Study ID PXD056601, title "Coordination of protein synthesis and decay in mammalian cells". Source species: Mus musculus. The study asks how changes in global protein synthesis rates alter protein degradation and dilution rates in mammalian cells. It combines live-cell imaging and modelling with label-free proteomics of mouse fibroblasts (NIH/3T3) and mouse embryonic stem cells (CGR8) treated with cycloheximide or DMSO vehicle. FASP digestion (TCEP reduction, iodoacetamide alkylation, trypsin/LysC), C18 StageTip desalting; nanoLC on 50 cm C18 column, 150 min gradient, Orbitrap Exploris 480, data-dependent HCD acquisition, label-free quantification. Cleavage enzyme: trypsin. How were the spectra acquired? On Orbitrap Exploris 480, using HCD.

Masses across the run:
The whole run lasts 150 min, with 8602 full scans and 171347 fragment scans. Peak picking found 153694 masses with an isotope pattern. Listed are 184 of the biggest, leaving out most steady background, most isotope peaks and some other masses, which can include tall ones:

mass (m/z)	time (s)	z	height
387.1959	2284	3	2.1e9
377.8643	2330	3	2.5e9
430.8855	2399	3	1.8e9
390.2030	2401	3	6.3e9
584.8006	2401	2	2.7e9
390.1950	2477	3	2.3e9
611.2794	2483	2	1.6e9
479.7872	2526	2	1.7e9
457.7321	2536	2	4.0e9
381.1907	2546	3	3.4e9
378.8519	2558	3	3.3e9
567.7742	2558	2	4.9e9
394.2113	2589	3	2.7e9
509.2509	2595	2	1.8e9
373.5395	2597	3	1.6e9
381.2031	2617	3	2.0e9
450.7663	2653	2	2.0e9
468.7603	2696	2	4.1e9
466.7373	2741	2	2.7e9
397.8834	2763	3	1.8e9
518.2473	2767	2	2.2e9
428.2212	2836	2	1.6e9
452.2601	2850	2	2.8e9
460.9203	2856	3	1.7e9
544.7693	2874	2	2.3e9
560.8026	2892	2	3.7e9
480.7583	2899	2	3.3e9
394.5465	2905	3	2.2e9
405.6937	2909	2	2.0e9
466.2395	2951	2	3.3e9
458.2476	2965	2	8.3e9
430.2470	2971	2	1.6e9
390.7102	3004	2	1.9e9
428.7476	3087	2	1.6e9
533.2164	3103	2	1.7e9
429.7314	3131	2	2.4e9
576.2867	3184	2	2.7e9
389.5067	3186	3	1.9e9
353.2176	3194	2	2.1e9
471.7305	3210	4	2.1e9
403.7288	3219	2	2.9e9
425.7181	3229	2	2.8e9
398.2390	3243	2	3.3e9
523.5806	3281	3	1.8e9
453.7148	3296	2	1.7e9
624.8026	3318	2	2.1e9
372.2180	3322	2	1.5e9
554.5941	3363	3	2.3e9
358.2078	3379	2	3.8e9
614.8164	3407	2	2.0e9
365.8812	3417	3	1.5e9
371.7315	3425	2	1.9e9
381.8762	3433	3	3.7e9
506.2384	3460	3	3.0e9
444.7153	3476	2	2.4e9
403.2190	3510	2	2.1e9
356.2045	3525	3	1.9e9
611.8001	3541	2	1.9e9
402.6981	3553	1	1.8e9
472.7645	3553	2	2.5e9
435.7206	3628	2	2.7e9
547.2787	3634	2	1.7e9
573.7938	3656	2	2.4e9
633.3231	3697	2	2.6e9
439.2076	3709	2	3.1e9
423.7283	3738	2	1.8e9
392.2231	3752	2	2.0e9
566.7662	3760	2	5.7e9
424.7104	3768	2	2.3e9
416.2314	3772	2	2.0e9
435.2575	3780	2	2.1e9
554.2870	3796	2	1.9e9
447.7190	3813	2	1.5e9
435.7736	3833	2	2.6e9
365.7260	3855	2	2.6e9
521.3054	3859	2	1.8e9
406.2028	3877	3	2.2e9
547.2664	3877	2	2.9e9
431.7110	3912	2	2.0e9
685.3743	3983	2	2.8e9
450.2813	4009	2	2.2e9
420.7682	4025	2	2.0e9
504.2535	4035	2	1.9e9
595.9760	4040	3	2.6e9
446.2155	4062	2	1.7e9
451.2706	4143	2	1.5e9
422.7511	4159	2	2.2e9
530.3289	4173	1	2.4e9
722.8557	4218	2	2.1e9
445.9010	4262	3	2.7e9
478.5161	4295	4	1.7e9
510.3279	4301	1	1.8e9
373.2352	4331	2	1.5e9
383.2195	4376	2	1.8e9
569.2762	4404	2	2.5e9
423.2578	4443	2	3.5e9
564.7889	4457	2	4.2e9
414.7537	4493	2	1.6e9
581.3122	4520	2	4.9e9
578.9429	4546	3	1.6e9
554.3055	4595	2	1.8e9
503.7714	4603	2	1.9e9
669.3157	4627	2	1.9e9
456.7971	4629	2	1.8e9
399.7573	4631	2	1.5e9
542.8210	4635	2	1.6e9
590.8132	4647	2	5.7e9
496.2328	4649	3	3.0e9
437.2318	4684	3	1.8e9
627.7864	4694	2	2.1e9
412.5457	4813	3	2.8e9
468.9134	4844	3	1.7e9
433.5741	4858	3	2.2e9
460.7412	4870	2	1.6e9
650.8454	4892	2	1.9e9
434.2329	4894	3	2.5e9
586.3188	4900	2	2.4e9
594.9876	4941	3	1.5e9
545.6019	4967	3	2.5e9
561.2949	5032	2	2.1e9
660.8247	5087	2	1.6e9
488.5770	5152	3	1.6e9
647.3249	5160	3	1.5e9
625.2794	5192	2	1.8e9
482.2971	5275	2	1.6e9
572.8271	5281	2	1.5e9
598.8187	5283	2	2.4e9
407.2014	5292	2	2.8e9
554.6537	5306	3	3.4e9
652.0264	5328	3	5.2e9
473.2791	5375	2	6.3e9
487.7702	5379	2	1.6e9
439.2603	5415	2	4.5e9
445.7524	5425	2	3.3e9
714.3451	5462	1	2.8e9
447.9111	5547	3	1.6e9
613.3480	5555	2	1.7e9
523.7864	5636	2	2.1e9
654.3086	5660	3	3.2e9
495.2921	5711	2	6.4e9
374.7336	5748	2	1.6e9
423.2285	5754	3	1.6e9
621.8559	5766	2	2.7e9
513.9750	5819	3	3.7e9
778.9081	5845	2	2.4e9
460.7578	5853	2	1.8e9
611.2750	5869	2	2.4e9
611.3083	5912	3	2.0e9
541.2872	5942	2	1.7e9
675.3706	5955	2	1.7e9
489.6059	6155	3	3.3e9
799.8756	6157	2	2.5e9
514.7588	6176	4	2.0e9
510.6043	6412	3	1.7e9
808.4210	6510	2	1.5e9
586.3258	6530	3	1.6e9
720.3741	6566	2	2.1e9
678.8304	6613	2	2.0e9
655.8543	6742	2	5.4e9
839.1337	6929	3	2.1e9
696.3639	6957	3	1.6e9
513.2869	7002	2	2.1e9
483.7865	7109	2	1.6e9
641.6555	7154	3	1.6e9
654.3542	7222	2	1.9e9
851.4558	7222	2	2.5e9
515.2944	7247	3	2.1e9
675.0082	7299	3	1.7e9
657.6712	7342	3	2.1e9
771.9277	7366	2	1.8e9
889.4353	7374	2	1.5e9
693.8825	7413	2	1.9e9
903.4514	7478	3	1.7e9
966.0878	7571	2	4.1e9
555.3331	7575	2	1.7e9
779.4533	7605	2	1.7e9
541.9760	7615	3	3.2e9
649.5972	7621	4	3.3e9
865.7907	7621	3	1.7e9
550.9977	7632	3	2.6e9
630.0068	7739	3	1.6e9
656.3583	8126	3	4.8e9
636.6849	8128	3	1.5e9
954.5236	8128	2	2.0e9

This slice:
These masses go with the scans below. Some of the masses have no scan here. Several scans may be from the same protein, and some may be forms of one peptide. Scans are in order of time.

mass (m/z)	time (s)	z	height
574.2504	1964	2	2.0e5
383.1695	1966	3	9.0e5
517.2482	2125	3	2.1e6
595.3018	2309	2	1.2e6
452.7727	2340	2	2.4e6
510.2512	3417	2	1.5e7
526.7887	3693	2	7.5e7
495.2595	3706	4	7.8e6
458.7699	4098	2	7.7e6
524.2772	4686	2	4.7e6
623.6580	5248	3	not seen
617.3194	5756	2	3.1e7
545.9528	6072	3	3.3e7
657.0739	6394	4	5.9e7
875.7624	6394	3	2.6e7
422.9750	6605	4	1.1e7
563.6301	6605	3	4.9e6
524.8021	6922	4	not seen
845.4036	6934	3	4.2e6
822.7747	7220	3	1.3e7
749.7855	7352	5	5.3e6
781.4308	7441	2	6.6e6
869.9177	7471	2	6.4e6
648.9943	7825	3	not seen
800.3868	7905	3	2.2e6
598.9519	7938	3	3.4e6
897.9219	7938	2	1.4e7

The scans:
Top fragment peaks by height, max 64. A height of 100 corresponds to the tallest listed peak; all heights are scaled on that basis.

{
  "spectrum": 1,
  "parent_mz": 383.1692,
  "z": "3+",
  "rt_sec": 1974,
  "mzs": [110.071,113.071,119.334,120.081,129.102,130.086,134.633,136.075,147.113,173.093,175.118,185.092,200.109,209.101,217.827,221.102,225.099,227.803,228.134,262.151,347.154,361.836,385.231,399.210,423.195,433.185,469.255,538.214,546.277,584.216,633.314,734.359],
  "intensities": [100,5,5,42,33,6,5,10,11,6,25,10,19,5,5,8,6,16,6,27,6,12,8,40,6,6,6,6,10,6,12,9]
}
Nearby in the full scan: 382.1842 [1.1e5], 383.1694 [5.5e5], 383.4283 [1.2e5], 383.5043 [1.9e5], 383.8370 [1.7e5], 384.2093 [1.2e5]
Interpreted peaks:
  175.118 y1 +R
  262.151 y2 +S
  399.210 y3 +H
  200.109 y3 2+
  546.277 y4 +F
  633.314 y5 +S
  734.359 y6 +T
  423.195 y7-H2O 2+
  221.102 b2-CH4SO
  584.216 b5-H2O
  361.836 precursor-CH4SO 3+
  225.099 internal HS
  110.071 imm(H)
  120.081 imm(F)
First choice: HM[Oxidation]ETSFHSR
Confidence: confident, 99%
From: UDP-glucose:glycoprotein glucosyltransferase 1 (Uggt2, E9Q4X2)

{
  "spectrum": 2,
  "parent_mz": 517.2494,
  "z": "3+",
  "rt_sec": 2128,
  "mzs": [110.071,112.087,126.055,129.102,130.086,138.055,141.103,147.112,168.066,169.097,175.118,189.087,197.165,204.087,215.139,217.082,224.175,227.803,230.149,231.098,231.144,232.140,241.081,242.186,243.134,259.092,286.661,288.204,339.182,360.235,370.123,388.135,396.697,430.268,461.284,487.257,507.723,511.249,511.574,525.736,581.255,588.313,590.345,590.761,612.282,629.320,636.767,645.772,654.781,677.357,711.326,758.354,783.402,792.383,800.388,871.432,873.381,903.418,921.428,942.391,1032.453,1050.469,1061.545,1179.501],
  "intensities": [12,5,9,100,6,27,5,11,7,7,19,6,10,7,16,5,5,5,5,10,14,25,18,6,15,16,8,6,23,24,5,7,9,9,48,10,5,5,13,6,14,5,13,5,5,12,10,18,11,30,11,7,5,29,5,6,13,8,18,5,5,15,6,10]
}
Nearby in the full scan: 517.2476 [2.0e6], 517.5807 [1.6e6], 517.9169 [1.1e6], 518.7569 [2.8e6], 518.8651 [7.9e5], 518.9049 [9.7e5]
Interpreted peaks:
  175.118 y1 +R
  232.140 y2 +G
  360.235 y3 +K
  461.284 y4 +T
  231.144 y4 2+
  677.357 y6 +SE
  339.182 y6 2+
  792.383 y7 +D
  396.697 y7 2+
  921.428 y8 +E
  1050.469 y9 +E
  525.736 y9 2+
  1179.501 y10 +E
  654.781 y11 2+ +E
  711.326 y12 2+ +L
  242.186 b2 +KL
  629.320 b5 +EEE
  758.354 b6 +E
  873.381 b7 +D
  286.661 y5-H2O 2+
  903.418 y8-H2O
  1032.453 y9-H2O
  581.255 y10-H2O 2+
  645.772 y11-H2O 2+
  224.175 b2-H2O
  612.282 b5-NH3
  511.249 precursor-H2O 3+
  511.574 precursor-NH3 3+
  189.087 internal SE-CO
  215.139 internal LE-CO
  217.082 internal SE
  230.149 internal TK
  231.098 internal ET
  241.081 internal EE-H2O
  243.134 internal LE
  259.092 internal EE
  370.123 internal EEE-H2O
  388.135 internal EEE
  112.087 imm(R-NH3)
First choice: KLEEEEDSETKGR
Confidence: confident, 99%
From: Vacuolar protein sorting-associated protein 33B (Vps33b, P59016)

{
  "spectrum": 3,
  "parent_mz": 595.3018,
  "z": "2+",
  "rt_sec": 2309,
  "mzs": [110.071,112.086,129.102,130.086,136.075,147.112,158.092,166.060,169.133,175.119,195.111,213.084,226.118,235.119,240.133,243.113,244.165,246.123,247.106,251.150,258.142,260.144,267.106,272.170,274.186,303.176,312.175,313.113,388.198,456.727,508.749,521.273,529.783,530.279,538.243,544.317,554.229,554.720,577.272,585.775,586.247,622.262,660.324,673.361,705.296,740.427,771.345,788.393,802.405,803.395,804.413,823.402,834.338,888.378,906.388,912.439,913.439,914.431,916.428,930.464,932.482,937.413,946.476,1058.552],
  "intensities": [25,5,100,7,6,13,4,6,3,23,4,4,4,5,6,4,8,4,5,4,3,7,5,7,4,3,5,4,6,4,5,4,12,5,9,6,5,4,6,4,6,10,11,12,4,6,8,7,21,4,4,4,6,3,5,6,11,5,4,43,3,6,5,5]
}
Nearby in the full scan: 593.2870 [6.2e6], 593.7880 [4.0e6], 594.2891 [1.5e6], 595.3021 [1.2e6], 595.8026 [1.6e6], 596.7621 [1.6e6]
Interpreted peaks:
  175.119 y1 +R
  303.176 y2 +Q
  544.317 y4 +QL
  673.361 y5 +E
  802.405 y6 +E
  930.464 y7 +Q
  1058.552 y8 +K
  529.783 y8 2+
  260.144 b2 +MK
  388.198 b3 +Q
  158.092 y1-NH3
  912.439 y7-H2O
  913.439 y7-NH3
  456.727 y7-H2O 2+
  521.273 y8-NH3 2+
  243.113 b2-NH3
  112.086 imm(R-NH3)
First choice: MKQEEQLQR
Confidence: confident, 99%
From: Galactosylgalactosylxylosylprotein 3-beta-glucuronosyltransferase 3 (B3gat3, P58158)

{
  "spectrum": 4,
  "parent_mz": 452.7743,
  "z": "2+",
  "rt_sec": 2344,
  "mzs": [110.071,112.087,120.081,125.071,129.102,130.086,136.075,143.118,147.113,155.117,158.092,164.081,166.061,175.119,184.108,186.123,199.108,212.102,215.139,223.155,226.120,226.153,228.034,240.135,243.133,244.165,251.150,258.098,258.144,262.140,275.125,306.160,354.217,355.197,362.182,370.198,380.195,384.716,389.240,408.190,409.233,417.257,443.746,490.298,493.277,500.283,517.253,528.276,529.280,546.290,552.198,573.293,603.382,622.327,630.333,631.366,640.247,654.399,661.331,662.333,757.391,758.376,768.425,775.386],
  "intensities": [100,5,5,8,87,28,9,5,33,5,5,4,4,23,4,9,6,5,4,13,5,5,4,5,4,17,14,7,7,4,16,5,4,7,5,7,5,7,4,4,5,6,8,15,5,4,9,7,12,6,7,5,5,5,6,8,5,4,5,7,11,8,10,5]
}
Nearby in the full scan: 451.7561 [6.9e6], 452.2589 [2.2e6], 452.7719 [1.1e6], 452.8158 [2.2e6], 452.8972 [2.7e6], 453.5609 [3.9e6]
Interpreted peaks: -
First choice: unassigned

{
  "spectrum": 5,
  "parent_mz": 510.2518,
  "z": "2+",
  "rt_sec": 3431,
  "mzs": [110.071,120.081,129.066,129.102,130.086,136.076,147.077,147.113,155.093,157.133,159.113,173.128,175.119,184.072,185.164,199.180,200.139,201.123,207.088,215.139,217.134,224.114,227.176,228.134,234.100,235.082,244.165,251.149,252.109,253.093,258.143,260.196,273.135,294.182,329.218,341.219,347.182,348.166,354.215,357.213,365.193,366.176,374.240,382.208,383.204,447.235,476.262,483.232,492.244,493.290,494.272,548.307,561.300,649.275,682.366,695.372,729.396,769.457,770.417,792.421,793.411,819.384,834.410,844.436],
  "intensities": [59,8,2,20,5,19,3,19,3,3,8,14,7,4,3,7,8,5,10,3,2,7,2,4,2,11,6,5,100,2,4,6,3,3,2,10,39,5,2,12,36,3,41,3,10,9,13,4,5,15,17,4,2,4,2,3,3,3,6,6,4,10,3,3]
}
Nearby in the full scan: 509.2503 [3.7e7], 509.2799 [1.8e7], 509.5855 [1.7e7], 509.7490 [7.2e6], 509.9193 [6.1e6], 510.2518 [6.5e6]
Interpreted peaks:
  175.119 y1 +R
  649.275 y5
  819.384 y7 +GL
  201.123 b2 +SL
  258.143 b3 +G
  173.128 a2
First choice: SLGLSEEER
Confidence: fairly confident, 90%
From: UDP-glucose:glycoprotein glucosyltransferase 1 (Uggt2, E9Q4X2)

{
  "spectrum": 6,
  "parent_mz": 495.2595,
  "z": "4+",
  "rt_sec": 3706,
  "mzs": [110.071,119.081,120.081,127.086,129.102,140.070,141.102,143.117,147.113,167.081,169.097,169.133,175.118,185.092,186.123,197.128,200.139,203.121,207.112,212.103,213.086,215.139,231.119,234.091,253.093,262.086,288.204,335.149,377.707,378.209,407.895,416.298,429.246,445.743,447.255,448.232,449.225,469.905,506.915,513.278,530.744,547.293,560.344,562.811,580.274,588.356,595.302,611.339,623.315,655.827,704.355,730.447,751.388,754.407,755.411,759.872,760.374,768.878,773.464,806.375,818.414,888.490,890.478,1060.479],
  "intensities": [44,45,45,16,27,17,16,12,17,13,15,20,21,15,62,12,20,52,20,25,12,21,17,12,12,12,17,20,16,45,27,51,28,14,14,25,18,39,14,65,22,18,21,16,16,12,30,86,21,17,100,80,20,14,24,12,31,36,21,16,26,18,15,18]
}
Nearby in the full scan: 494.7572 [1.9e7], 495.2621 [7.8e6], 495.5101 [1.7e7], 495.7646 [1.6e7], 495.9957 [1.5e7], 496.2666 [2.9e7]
Interpreted peaks:
  175.118 y1 +R
  335.149 y2 +C[Carbamidomethyl]
  448.232 y3 +L
  547.293 y4 +V
  888.490 y7 +LEV
  623.315 y10-NH3 2+
  110.071 imm(H)
  120.081 imm(F)
First choice: FHGVM[Oxidation]KTLC[Carbamidomethyl]LEVVLC[Carbamidomethyl]R
Confidence: doubtful, 20%
Close rivals: ESLHRQHEAARQALM[Oxidation]GK (doubtful, 15%)
The fragments do not clearly separate these candidates.

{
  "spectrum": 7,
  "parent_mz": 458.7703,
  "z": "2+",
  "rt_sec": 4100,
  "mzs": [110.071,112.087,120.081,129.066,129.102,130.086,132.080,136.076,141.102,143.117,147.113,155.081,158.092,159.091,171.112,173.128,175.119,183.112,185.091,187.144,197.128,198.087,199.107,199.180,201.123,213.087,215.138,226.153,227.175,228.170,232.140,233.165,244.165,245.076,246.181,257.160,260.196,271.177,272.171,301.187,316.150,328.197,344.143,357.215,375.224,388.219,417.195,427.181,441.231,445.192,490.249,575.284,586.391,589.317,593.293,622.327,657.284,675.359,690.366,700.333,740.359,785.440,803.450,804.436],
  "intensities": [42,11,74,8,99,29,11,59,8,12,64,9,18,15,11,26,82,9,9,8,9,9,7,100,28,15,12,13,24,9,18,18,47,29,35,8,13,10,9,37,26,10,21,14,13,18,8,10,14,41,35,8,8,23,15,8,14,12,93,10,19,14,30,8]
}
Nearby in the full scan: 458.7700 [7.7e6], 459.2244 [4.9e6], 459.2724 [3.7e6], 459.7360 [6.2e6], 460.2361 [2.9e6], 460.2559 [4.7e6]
Interpreted peaks:
  147.113 y1 +K
  246.181 y2 +V
  375.224 y3 +E
  490.249 y4 +D
  589.317 y5 +V
  690.366 y6 +T
  803.450 y7 +L
  227.175 b2 +IL
  129.102 y1-H2O
  130.086 y1-NH3
  228.170 y2-H2O
  357.215 y3-H2O
  785.440 y7-H2O
  199.180 a2
  316.150 internal TVD
  344.143 internal VDE
  445.192 internal TVDE
First choice: ILTVDEVK
Confidence: confident, 99%
From: UDP-glucose:glycoprotein glucosyltransferase 1 (Uggt2, E9Q4X2)

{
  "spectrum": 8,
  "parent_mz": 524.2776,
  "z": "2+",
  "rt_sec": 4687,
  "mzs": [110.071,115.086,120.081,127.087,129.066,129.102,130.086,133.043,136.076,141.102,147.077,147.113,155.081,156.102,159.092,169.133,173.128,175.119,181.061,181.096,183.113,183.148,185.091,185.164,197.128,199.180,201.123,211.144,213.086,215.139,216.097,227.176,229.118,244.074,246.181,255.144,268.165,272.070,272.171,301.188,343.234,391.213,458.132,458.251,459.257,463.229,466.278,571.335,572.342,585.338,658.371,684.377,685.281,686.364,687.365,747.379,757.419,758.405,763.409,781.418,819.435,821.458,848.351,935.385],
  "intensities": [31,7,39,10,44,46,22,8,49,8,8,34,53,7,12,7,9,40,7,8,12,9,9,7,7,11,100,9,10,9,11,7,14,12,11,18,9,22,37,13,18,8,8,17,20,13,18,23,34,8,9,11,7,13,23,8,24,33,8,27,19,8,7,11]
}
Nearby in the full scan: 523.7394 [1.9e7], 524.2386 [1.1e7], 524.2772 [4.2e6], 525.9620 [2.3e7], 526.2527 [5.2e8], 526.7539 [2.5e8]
Interpreted peaks:
  147.113 y1 +K
  246.181 y2 +V
  343.234 y3 +P
  819.435 y7
  229.118 b2 +DI
  129.102 y1-H2O
  130.086 y1-NH3
  458.251 y8-NH3 2+
  201.123 a2
  120.081 imm(F)
First choice: DISQNFPVK
Confidence: confident, 99%
From: UDP-glucose:glycoprotein glucosyltransferase 1 (Uggt2, E9Q4X2)

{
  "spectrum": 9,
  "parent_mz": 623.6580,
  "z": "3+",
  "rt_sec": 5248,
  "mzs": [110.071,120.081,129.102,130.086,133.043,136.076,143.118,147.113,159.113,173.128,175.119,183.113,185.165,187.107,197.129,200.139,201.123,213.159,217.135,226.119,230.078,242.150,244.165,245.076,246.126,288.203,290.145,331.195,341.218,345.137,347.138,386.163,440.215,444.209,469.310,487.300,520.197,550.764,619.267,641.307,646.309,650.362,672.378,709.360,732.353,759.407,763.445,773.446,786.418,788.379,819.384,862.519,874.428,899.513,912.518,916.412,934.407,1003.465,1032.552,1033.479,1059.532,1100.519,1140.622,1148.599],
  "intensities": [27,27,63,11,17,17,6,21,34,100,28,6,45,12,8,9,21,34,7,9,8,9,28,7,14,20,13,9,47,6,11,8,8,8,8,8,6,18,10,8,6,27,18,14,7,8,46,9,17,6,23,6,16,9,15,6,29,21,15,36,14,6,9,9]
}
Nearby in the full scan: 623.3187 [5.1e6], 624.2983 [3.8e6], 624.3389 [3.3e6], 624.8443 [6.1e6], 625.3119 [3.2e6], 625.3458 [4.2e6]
Interpreted peaks:
  147.113 y1 +K
  244.165 y2 +P
  341.218 y3 +P
  469.310 y4 +K
  912.518 y8
  1140.622 y10 +DI
  201.123 b2 +SL
  129.102 y1-H2O
  130.086 y1-NH3
  183.113 b2-H2O
  173.128 a2
  230.078 internal GGD
  444.209 internal TQDV
First choice: SLGGDEGLDITQDVKPPK
Confidence: fairly confident, 90%
From: DNA replication complex GINS protein PSF1 (Gins1, Q9CZ15)

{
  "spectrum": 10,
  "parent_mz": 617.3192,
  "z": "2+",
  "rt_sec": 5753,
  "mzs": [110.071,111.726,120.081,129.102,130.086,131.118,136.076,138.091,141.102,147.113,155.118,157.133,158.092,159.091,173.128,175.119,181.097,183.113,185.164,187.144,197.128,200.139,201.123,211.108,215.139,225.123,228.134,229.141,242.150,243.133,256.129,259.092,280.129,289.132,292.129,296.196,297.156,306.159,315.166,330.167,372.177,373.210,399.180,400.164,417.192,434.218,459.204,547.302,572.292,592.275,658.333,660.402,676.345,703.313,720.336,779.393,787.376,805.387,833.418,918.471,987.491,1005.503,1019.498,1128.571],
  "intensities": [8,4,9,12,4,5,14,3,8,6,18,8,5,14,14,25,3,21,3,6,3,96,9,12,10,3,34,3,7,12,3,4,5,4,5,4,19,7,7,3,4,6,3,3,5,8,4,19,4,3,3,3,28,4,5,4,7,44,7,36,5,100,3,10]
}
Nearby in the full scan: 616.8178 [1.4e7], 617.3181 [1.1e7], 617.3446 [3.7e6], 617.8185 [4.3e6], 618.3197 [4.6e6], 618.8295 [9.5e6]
Interpreted peaks:
  147.113 y1 +K
  592.275 y5
  720.336 y6 +Q
  833.418 y7 +L
  1019.498 y8 +W
  215.139 b2 +LT
  129.102 y1-H2O
  130.086 y1-NH3
  330.167 y3-NH3
  703.313 y6-NH3
  197.128 b2-H2O
  187.144 a2
  159.091 imm(W)
First choice: LTWLQNMAEK
Confidence: fairly confident, 90%
From: Dedicator of cytokinesis protein 8 (Dock8, Q8C147)
Probably mixed in: NLSLEELQMR, 2+, precursor 616.82. Ions: y1 175.119, b2 228.134, y2 306.159, b3 315.166, y3 434.218, y4 547.302, y5 676.345, y6 805.387, y7 918.471, y8 1005.503

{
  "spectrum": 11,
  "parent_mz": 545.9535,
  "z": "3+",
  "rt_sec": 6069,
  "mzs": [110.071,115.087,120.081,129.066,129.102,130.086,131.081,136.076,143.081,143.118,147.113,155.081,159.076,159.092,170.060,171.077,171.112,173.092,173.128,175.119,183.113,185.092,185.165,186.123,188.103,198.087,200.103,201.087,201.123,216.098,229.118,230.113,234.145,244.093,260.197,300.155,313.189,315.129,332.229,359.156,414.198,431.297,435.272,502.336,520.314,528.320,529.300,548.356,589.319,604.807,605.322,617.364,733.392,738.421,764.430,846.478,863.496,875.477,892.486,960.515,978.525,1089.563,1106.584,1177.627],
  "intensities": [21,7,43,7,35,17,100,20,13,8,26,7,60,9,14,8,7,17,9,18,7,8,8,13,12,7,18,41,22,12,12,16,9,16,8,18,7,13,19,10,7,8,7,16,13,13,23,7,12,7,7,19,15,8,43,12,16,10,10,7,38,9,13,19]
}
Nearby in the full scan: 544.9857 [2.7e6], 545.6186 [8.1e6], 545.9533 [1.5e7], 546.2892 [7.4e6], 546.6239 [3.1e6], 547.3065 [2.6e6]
Interpreted peaks:
  147.113 y1 +K
  260.197 y2 +I
  520.314 y4 +PY
  738.421 y6 +AF
  875.477 y7 +H
  604.807 y10 2+ +TTM
  216.098 b2 +NT
  529.300 b5 +VLT
  129.102 y1-H2O
  130.086 y1-NH3
  1089.563 y9-H2O
  198.087 b2-H2O
  188.103 a2
  110.071 imm(H)
  120.081 imm(F)
  136.076 imm(Y)
First choice: NTVLTTMHAFPYIK
Confidence: fairly confident, 90%
From: Dedicator of cytokinesis protein 8 (Dock8, Q8C147)
Probably mixed in: SAAEVAQDVFDAVGKK, 3+, precursor 545.62. Ions: b2 159.076, b3 230.113, y3 332.229, b4 359.156, y4 431.297, y5 502.336, y6 617.364, y7 764.430, y8 863.496, y9 978.525, y10 1106.584, y11 1177.627

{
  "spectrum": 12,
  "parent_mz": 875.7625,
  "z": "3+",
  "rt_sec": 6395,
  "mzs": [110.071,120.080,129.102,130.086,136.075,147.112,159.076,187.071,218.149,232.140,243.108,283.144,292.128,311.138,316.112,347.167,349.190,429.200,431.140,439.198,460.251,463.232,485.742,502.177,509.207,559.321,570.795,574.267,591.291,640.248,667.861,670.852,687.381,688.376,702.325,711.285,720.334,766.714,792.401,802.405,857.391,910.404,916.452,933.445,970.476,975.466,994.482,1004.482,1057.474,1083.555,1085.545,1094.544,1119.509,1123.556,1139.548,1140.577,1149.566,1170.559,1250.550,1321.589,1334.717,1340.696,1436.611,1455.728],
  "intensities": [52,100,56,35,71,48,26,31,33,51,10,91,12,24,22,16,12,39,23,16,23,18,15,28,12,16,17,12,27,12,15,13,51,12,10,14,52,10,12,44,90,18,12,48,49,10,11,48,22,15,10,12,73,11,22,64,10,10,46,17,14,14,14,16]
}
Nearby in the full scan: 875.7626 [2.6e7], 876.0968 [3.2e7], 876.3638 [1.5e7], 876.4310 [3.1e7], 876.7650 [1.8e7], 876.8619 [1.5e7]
Interpreted peaks:
  147.112 y1 +K
  218.149 y2 +A
  349.190 y3 +M
  463.232 y4 +N
  591.291 y5 +Q
  720.334 y6 +E
  857.391 y7 +H
  429.200 y7 2+
  970.476 y8 +L
  485.742 y8 2+
  1083.555 y9 +L
  1140.577 y10 +G
  570.795 y10 2+
  1340.696 y12 +SL
  670.852 y12 2+
  1455.728 y13 +D
  311.138 b2 +FY
  439.198 b3 +Q
  910.404 b7
  1057.474 b8 +F
  1170.559 b9 +I
  129.102 y1-H2O
  130.086 y1-NH3
  574.267 y5-NH3
  702.325 y6-H2O
  1123.556 y10-NH3
  1149.566 y20-NH3 2+
  283.144 a2
  243.108 internal QN
  292.128 internal YQ
  509.207 internal HEQN
  110.071 imm(H)
  120.080 imm(F)
  136.075 imm(Y)
First choice: FYQNNKDFIDSLGLLHEQNMAK
Confidence: confident, 99%
From: Eukaryotic translation initiation factor 3 subunit M (Eif3m, Q99JX4)
Probably mixed in: DAEDAMDAMDGAVLDGR, 2+, precursor 876.36. Ions: b2 187.071, y2 232.140, b3 316.112, y3 347.167, b4 431.140, y4 460.251, b5 502.177, y5 559.321, y7 687.381, y8 802.405, y9 933.445, y10 1004.482, y11 1119.509, y12 1250.550, y13 1321.589, y14 1436.611

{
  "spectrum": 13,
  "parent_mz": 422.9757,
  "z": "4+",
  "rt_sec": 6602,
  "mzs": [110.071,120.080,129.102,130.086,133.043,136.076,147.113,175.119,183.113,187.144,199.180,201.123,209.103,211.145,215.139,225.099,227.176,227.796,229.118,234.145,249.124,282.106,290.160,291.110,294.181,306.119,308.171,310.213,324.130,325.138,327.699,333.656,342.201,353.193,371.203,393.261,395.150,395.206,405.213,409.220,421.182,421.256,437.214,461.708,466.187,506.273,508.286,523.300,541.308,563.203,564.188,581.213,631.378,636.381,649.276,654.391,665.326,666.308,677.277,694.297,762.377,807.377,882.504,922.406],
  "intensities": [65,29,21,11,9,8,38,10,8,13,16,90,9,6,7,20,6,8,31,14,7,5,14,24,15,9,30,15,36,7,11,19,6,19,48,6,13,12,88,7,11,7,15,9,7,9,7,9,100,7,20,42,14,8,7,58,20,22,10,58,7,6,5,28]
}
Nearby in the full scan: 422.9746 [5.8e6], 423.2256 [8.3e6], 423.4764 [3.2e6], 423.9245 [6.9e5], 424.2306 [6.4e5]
Interpreted peaks:
  147.113 y1 +K
  234.145 y2 +S
  371.203 y3 +H
  541.308 y5 +GI
  654.391 y6 +L
  327.699 y6 2+
  882.504 y8 +DI
  395.150 b3 +C[Carbamidomethyl]PH
  466.187 b4 +A
  581.213 b5 +D
  291.110 b5 2+
  694.297 b6 +I
  807.377 b7 +L
  922.406 b8 +D
  461.708 b8 2+
  129.102 y1-H2O
  130.086 y1-NH3
  353.193 y3-H2O
  523.300 y5-H2O
  636.381 y6-H2O
  563.203 b5-H2O
  282.106 b5-H2O 2+
  133.043 a1
  199.180 internal IL-CO
  201.123 internal DI-CO
  209.103 internal HA
  225.099 internal HS
  227.176 internal IL
  229.118 internal DI
  308.171 internal GIH
  324.130 internal HAD
  342.201 internal DIL
  395.206 internal GIHS
  421.182 internal PHAD
  421.256 internal LGIH
  437.214 internal HADI
  110.071 imm(H)
First choice: C[Carbamidomethyl]PHADILDILGIHSK
Confidence: confident, 99%
From: UDP-glucose:glycoprotein glucosyltransferase 1 (Uggt2, E9Q4X2)

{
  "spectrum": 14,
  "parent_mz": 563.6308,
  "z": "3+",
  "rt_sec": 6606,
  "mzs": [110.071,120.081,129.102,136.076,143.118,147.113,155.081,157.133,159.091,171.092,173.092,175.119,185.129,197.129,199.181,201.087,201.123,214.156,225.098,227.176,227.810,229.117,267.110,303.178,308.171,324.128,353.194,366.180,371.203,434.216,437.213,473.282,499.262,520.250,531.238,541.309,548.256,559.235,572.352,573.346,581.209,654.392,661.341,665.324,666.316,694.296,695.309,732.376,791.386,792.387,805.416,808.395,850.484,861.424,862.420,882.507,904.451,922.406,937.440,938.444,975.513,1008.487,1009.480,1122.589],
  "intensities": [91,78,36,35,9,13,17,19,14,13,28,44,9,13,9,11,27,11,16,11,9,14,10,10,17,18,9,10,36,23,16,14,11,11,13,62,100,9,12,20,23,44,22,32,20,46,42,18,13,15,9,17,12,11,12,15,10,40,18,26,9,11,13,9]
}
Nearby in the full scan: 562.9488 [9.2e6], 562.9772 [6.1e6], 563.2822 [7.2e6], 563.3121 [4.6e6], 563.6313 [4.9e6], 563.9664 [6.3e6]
Same neutral mass as scan 13, at another charge and at about the same time. Recurring here: that scan's b5, b6, b8, y1, y3, y5, y6 and y8.
Interpreted peaks:
  147.113 y1 +K
  371.203 y3 +HS
  541.309 y5 +GI
  654.392 y6 +L
  882.507 y8 +DI
  581.209 b5
  694.296 b6 +I
  922.406 b8 +LD
  129.102 y1-H2O
  353.194 y3-H2O
  308.171 internal GIH
  324.128 internal HAD
  437.213 internal HADI
  110.071 imm(H)
First choice: C[Carbamidomethyl]PHADILDILGIHSK
Confidence: confident, 99%
From: UDP-glucose:glycoprotein glucosyltransferase 1 (Uggt2, E9Q4X2)

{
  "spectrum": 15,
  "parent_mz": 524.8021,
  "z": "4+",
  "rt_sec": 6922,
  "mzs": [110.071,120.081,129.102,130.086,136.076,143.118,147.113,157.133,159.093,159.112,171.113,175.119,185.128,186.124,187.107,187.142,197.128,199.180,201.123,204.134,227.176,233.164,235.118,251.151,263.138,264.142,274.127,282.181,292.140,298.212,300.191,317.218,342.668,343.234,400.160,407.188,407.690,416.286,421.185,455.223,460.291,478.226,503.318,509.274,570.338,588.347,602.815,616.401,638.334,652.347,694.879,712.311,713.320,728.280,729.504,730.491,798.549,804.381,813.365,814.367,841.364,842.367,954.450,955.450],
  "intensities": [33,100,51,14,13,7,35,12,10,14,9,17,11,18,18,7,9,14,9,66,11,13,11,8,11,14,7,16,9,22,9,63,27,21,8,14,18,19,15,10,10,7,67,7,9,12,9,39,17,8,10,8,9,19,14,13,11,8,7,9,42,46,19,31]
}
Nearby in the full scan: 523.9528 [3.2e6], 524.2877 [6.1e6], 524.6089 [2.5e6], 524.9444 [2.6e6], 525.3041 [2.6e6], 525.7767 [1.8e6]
Interpreted peaks: -
First choice: unidentified

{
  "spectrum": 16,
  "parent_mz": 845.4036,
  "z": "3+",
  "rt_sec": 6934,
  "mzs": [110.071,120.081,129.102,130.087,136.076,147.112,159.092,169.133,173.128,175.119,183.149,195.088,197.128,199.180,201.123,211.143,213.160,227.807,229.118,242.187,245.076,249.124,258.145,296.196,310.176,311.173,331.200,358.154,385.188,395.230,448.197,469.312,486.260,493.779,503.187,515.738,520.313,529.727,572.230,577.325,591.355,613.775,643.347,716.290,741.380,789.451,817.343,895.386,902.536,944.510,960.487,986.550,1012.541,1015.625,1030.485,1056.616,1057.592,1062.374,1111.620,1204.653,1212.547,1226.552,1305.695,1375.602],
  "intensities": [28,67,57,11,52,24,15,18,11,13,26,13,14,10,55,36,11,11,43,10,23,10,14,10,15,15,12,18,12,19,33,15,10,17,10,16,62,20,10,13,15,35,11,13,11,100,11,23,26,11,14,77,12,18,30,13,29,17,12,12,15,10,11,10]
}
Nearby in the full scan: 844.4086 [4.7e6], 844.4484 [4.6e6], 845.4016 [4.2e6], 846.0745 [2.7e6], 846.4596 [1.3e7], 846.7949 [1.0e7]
Interpreted peaks:
  147.112 y1 +K
  310.176 y2 +Y
  520.313 y4 +PL
  591.355 y5 +A
  789.451 y7 +PT
  395.230 y7 2+
  902.536 y8 +I
  1015.625 y9 +I
  503.187 b4
  1062.374 b9
  129.102 y1-H2O
  130.087 y1-NH3
  643.347 internal PTAPLY
  136.076 imm(Y)
First choice: MENQSENNDIDEVIIPTAPLYK via the M+1 peak
Confidence: fairly confident, 90%
From: Tumor susceptibility gene 101 protein (Tsg101, Q61187)

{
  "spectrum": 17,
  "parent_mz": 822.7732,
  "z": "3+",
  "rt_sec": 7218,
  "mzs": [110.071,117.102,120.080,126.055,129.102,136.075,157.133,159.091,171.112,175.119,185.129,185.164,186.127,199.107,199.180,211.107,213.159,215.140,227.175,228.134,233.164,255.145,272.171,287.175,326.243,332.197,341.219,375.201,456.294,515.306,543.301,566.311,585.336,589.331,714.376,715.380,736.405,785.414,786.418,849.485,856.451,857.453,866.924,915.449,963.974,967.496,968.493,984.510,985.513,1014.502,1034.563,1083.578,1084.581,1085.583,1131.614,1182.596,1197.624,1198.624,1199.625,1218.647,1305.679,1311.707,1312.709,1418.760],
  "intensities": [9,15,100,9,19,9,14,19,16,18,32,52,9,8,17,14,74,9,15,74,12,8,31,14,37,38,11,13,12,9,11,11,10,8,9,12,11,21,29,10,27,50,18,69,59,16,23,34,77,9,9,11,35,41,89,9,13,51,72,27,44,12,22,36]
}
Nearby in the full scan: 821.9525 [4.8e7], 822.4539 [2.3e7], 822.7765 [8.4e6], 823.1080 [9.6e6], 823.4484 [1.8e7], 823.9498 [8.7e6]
Interpreted peaks:
  866.924 y14 2+
  915.449 y15 2+ +P
  963.974 y16 2+ +P
  1014.502 y17 2+ +T
  213.159 b2 +VI
  326.243 b3 +L
  129.102 y1-H2O
  185.164 a2
  159.091 imm(W)
First choice: VILITPPPLC[Carbamidomethyl]EAAWEKEC[Carbamidomethyl]VLK
Confidence: fairly confident, 90%
From: Isoamyl acetate-hydrolyzing esterase 1 homolog (Iah1, Q9DB29)

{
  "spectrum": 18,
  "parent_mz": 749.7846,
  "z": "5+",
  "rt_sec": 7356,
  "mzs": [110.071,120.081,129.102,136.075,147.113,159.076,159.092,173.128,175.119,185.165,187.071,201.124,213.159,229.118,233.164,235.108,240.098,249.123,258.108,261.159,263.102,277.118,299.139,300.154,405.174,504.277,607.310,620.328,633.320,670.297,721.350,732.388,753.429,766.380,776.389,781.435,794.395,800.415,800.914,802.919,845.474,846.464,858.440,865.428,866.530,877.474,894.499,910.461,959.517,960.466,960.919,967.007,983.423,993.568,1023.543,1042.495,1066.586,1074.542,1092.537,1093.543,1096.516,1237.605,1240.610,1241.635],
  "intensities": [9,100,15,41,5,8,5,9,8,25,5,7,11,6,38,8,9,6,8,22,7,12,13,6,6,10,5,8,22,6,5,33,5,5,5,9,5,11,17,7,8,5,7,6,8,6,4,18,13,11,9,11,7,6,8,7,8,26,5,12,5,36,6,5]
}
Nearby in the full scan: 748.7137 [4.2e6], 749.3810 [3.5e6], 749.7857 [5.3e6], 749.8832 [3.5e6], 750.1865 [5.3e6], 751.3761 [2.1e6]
Interpreted peaks:
  147.113 y1 +K
  993.568 y9
  802.919 y14 2+
  910.461 y16 2+ +SQ
  607.310 y16 3+
  967.007 y17 2+ +L
  1023.543 y18 2+ +L
  213.159 b2 +VI
  129.102 y1-H2O
  201.124 y2-NH3
  794.395 y14-NH3 2+
  858.440 y15-NH3 2+
  185.165 a2
  110.071 imm(H)
  120.081 imm(F)
First choice: VIMLSHQEQELQDFLLSQMSQHQVHAVQQLAK via the M+1 peak
Confidence: leaning, 80%
From: Mediator of RNA polymerase II transcription subunit 17 (Med17, Q8VCD5), if the peptide is right

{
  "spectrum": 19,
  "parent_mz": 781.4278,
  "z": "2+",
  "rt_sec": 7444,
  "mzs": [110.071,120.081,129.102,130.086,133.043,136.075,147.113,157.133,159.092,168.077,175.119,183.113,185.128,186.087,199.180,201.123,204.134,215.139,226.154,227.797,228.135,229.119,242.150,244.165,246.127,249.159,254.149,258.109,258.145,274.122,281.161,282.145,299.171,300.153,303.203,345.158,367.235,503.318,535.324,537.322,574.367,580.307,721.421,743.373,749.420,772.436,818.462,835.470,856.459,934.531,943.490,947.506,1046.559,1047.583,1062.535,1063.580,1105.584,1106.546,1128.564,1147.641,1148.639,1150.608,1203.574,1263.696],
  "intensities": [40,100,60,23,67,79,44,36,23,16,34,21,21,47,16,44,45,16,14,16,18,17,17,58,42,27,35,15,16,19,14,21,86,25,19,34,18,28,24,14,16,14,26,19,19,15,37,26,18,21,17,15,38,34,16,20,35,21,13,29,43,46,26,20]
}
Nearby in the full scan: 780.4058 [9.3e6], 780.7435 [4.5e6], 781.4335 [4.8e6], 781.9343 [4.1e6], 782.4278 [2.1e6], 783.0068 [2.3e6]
Interpreted peaks:
  147.113 y1 +K
  204.134 y2 +G
  303.203 y3 +V
  503.318 y5 +SL
  721.421 y7 +FA
  835.470 y8 +N
  934.531 y9 +V
  1063.580 y10 +E
  1150.608 y11 +S
  1263.696 y12 +L
  186.087 b2 +QG
  299.171 b3 +L
  129.102 y1-H2O
  130.086 y1-NH3
  1046.559 y10-NH3
  168.077 b2-H2O
  281.161 b3-H2O
  282.145 b3-NH3
  1128.564 b11-H2O
  772.436 precursor-H2O 2+
  120.081 imm(F)
First choice: QGLLSEVNFASLVGK
Confidence: fairly confident, 90%
From: Mediator of RNA polymerase II transcription subunit 24 (Med24, Q99K74)
Probably mixed in: ALC[Carbamidomethyl]IDQLDVFLQK, 2+, precursor 781.92. Ions: b2 185.128, b3 345.158, y4 535.324, y6 749.420, y9 1105.584

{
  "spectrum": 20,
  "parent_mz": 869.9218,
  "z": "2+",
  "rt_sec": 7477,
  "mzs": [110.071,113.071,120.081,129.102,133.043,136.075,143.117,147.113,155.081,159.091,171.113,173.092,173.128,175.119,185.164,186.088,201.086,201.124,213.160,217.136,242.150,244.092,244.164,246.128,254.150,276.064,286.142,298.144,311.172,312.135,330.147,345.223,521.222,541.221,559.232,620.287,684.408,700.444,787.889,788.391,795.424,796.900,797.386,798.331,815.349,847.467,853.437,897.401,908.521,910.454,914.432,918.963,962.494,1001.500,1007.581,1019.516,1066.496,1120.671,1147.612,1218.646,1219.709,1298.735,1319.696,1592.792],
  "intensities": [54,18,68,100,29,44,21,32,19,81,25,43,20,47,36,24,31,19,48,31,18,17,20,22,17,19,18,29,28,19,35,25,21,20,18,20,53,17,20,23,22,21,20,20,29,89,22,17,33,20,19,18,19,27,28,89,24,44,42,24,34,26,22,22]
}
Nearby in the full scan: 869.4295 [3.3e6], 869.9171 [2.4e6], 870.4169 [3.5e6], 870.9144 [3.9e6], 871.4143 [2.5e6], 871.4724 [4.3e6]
Interpreted peaks:
  147.113 y1 +K
  620.287 y6
  1066.496 y10
  201.124 b2 +SL
  129.102 y1-H2O
  173.128 a2
  120.081 imm(F)
  159.091 imm(W)
First choice: SLWSQAADLFESEGAK
Confidence: tentative, 60%
From: Glutamyl-tRNA(Gln) amidotransferase subunit A, mitochondrial (Qrsl1, Q9CZN8), if the peptide is right

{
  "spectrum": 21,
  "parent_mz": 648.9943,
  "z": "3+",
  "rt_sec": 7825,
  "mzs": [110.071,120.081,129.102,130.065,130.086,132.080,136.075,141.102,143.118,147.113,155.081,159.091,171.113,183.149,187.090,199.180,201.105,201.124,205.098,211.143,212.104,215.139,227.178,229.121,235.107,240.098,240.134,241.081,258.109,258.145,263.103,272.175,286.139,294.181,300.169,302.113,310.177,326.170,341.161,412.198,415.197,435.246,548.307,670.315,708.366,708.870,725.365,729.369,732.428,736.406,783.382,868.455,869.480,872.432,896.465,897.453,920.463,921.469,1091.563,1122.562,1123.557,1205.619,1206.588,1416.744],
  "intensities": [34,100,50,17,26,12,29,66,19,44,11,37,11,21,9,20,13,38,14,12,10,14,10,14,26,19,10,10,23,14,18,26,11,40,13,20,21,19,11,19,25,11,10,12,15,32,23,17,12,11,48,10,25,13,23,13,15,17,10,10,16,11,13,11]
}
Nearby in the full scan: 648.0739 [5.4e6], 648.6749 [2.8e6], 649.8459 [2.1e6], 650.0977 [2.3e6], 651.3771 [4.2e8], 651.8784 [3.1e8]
Interpreted peaks:
  147.113 y1 +K
  310.177 y2 +Y
  725.365 y6
  872.432 y7 +F
  205.098 b2 +FG
  729.369 b7
  129.102 y1-H2O
  130.086 y1-NH3
  300.169 b3-H2O
  240.134 internal VAS-H2O
  258.145 internal VAS
  341.161 internal PGW
  412.198 internal PGWA
  120.081 imm(F)
  136.075 imm(Y)
  159.091 imm(W)
First choice: FGLPGWAVASSFGNMIYK
Confidence: fairly confident, 90%
From: Pantothenate kinase 3 (Pank3, Q8R2W9)
Probably mixed in: VIHDNFGIVEGLMTTVHAITATQK, 4+, precursor 649.59. Ions: y5 548.307, y7 732.428, b7 783.382, y8 869.480, b8 896.465

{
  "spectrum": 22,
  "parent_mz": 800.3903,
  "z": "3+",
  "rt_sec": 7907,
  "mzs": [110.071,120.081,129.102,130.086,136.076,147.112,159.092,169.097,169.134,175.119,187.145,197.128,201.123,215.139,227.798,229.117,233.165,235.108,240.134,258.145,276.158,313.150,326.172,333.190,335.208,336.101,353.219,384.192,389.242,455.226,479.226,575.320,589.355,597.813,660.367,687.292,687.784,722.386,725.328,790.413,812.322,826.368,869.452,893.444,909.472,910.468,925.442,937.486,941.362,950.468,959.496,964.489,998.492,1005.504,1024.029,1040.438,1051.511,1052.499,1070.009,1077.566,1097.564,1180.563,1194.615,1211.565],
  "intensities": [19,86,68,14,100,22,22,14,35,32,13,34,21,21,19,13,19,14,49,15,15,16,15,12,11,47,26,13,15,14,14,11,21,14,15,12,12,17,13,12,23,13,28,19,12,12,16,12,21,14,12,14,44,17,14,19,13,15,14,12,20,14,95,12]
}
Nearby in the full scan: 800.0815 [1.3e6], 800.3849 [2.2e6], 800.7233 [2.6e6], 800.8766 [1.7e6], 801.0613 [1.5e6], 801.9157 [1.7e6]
Interpreted peaks:
  147.112 y1 +K
  479.226 y4 +MNS
  812.322 y7 +SMD
  941.362 y8 +E
  1040.438 y9 +V
  215.139 b2 +IT
  1005.504 b9
  129.102 y1-H2O
  130.086 y1-NH3
  197.128 b2-H2O
  187.145 a2
  120.081 imm(F)
First choice: ITFSNSLQNIAGIVESMDMNSK
Confidence: fairly confident, 90%
From: UDP-glucose:glycoprotein glucosyltransferase 1 (Uggt2, E9Q4X2)

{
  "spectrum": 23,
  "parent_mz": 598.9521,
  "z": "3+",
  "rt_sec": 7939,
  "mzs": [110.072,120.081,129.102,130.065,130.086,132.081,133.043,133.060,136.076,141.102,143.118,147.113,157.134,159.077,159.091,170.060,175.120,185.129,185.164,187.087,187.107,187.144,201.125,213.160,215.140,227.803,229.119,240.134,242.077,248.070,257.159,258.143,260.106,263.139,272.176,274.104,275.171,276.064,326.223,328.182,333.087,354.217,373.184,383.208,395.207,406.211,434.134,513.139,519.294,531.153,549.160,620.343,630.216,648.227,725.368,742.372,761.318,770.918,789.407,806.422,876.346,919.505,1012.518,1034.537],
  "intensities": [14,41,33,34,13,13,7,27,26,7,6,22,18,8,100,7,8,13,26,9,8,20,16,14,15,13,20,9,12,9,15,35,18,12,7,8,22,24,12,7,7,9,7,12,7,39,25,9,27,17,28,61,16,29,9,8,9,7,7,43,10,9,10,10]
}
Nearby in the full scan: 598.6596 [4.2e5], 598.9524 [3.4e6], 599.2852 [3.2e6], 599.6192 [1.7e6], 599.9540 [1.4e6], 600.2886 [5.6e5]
Interpreted peaks:
  147.113 y1 +K
  275.171 y2 +Q
  406.211 y3 +M
  519.294 y4 +L
  620.343 y5 +T
  806.422 y6 +W
  919.505 y7 +L
  1034.537 y8 +D
  276.064 b2 +DC[Carbamidomethyl]
  333.087 b3 +G
  434.134 b4 +T
  549.160 b5 +D
  648.227 b6 +V
  761.318 b7 +L
  876.346 b8 +D
  129.102 y1-H2O
  130.086 y1-NH3
  257.159 y2-H2O
  258.143 y2-NH3
  531.153 b5-H2O
  630.216 b6-H2O
  248.070 a2
  159.077 internal GT
  185.164 internal VL-CO
  187.144 internal TL-CO
  201.125 internal LD-CO
  213.160 internal VL
  215.140 internal TL
  229.119 internal LD
  260.106 internal MQ
  274.104 internal GTD
  133.043 imm(C(cam))
  159.091 imm(W)
First choice: DC[Carbamidomethyl]GTDVLDLWTLMQK
Confidence: confident, 99%
From: Isoamyl acetate-hydrolyzing esterase 1 homolog (Iah1, Q9DB29)

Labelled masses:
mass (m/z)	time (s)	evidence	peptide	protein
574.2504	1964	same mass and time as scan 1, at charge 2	HM[Oxidation]ETSFHSR	Uggt2
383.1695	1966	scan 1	HM[Oxidation]ETSFHSR	Uggt2
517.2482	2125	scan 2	KLEEEEDSETKGR	Vps33b
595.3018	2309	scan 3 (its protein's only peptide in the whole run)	MKQEEQLQR	B3gat3 (rests on one peptide)
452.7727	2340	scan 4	unknown	-
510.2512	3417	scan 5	SLGLSEEER	Uggt2
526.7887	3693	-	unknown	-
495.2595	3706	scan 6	FHGVM[Oxidation]KTLC[Carbamidomethyl]LEVVLC[Carbamidomethyl]R (only a guess)	-
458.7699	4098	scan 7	ILTVDEVK	Uggt2
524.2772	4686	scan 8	DISQNFPVK	Uggt2
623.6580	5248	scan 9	SLGGDEGLDITQDVKPPK	Gins1
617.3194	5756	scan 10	LTWLQNMAEK	Dock8
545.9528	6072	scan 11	NTVLTTMHAFPYIK	Dock8
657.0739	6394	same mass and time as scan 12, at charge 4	FYQNNKDFIDSLGLLHEQNMAK	Eif3m
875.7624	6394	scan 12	FYQNNKDFIDSLGLLHEQNMAK	Eif3m
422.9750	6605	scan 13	C[Carbamidomethyl]PHADILDILGIHSK	Uggt2
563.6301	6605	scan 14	C[Carbamidomethyl]PHADILDILGIHSK	Uggt2
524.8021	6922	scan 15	unknown	-
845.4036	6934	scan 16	MENQSENNDIDEVIIPTAPLYK via the M+1 peak	Tsg101
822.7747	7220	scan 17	VILITPPPLC[Carbamidomethyl]EAAWEKEC[Carbamidomethyl]VLK	Iah1
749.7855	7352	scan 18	VIMLSHQEQELQDFLLSQMSQHQVHAVQQLAK via the M+1 peak (uncertain)	Med17, if the peptide is right
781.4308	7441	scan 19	QGLLSEVNFASLVGK	Med24
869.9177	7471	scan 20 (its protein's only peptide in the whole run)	SLWSQAADLFESEGAK (uncertain)	Qrsl1, if the peptide is right (rests on one peptide)
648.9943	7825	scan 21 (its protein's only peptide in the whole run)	FGLPGWAVASSFGNMIYK	Pank3 (rests on one peptide)
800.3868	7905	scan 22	ITFSNSLQNIAGIVESMDMNSK	Uggt2
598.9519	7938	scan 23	DC[Carbamidomethyl]GTDVLDLWTLMQK	Iah1
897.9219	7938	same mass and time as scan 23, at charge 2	DC[Carbamidomethyl]GTDVLDLWTLMQK	Iah1

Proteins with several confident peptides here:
- Scans 1, 5, 7, 8, 13, 14 and 22: 6 peptides of UDP-glucose:glycoprotein glucosyltransferase 1 (Uggt2, E9Q4X2). These scans cover residues 325-333, 403-411, 560-567, 574-588, 753-761 and 887-908 of its 1504 residues.
- Scans 10 and 11: 2 peptides of Dedicator of cytokinesis protein 8 (Dock8, Q8C147). These scans cover residues 1643-1652 and 1917-1930 of its 2100 residues.
- Scans 17 and 23: 2 peptides of Isoamyl acetate-hydrolyzing esterase 1 homolog (Iah1, Q9DB29). These scans cover residues 128-148 and 172-186 of its 249 residues.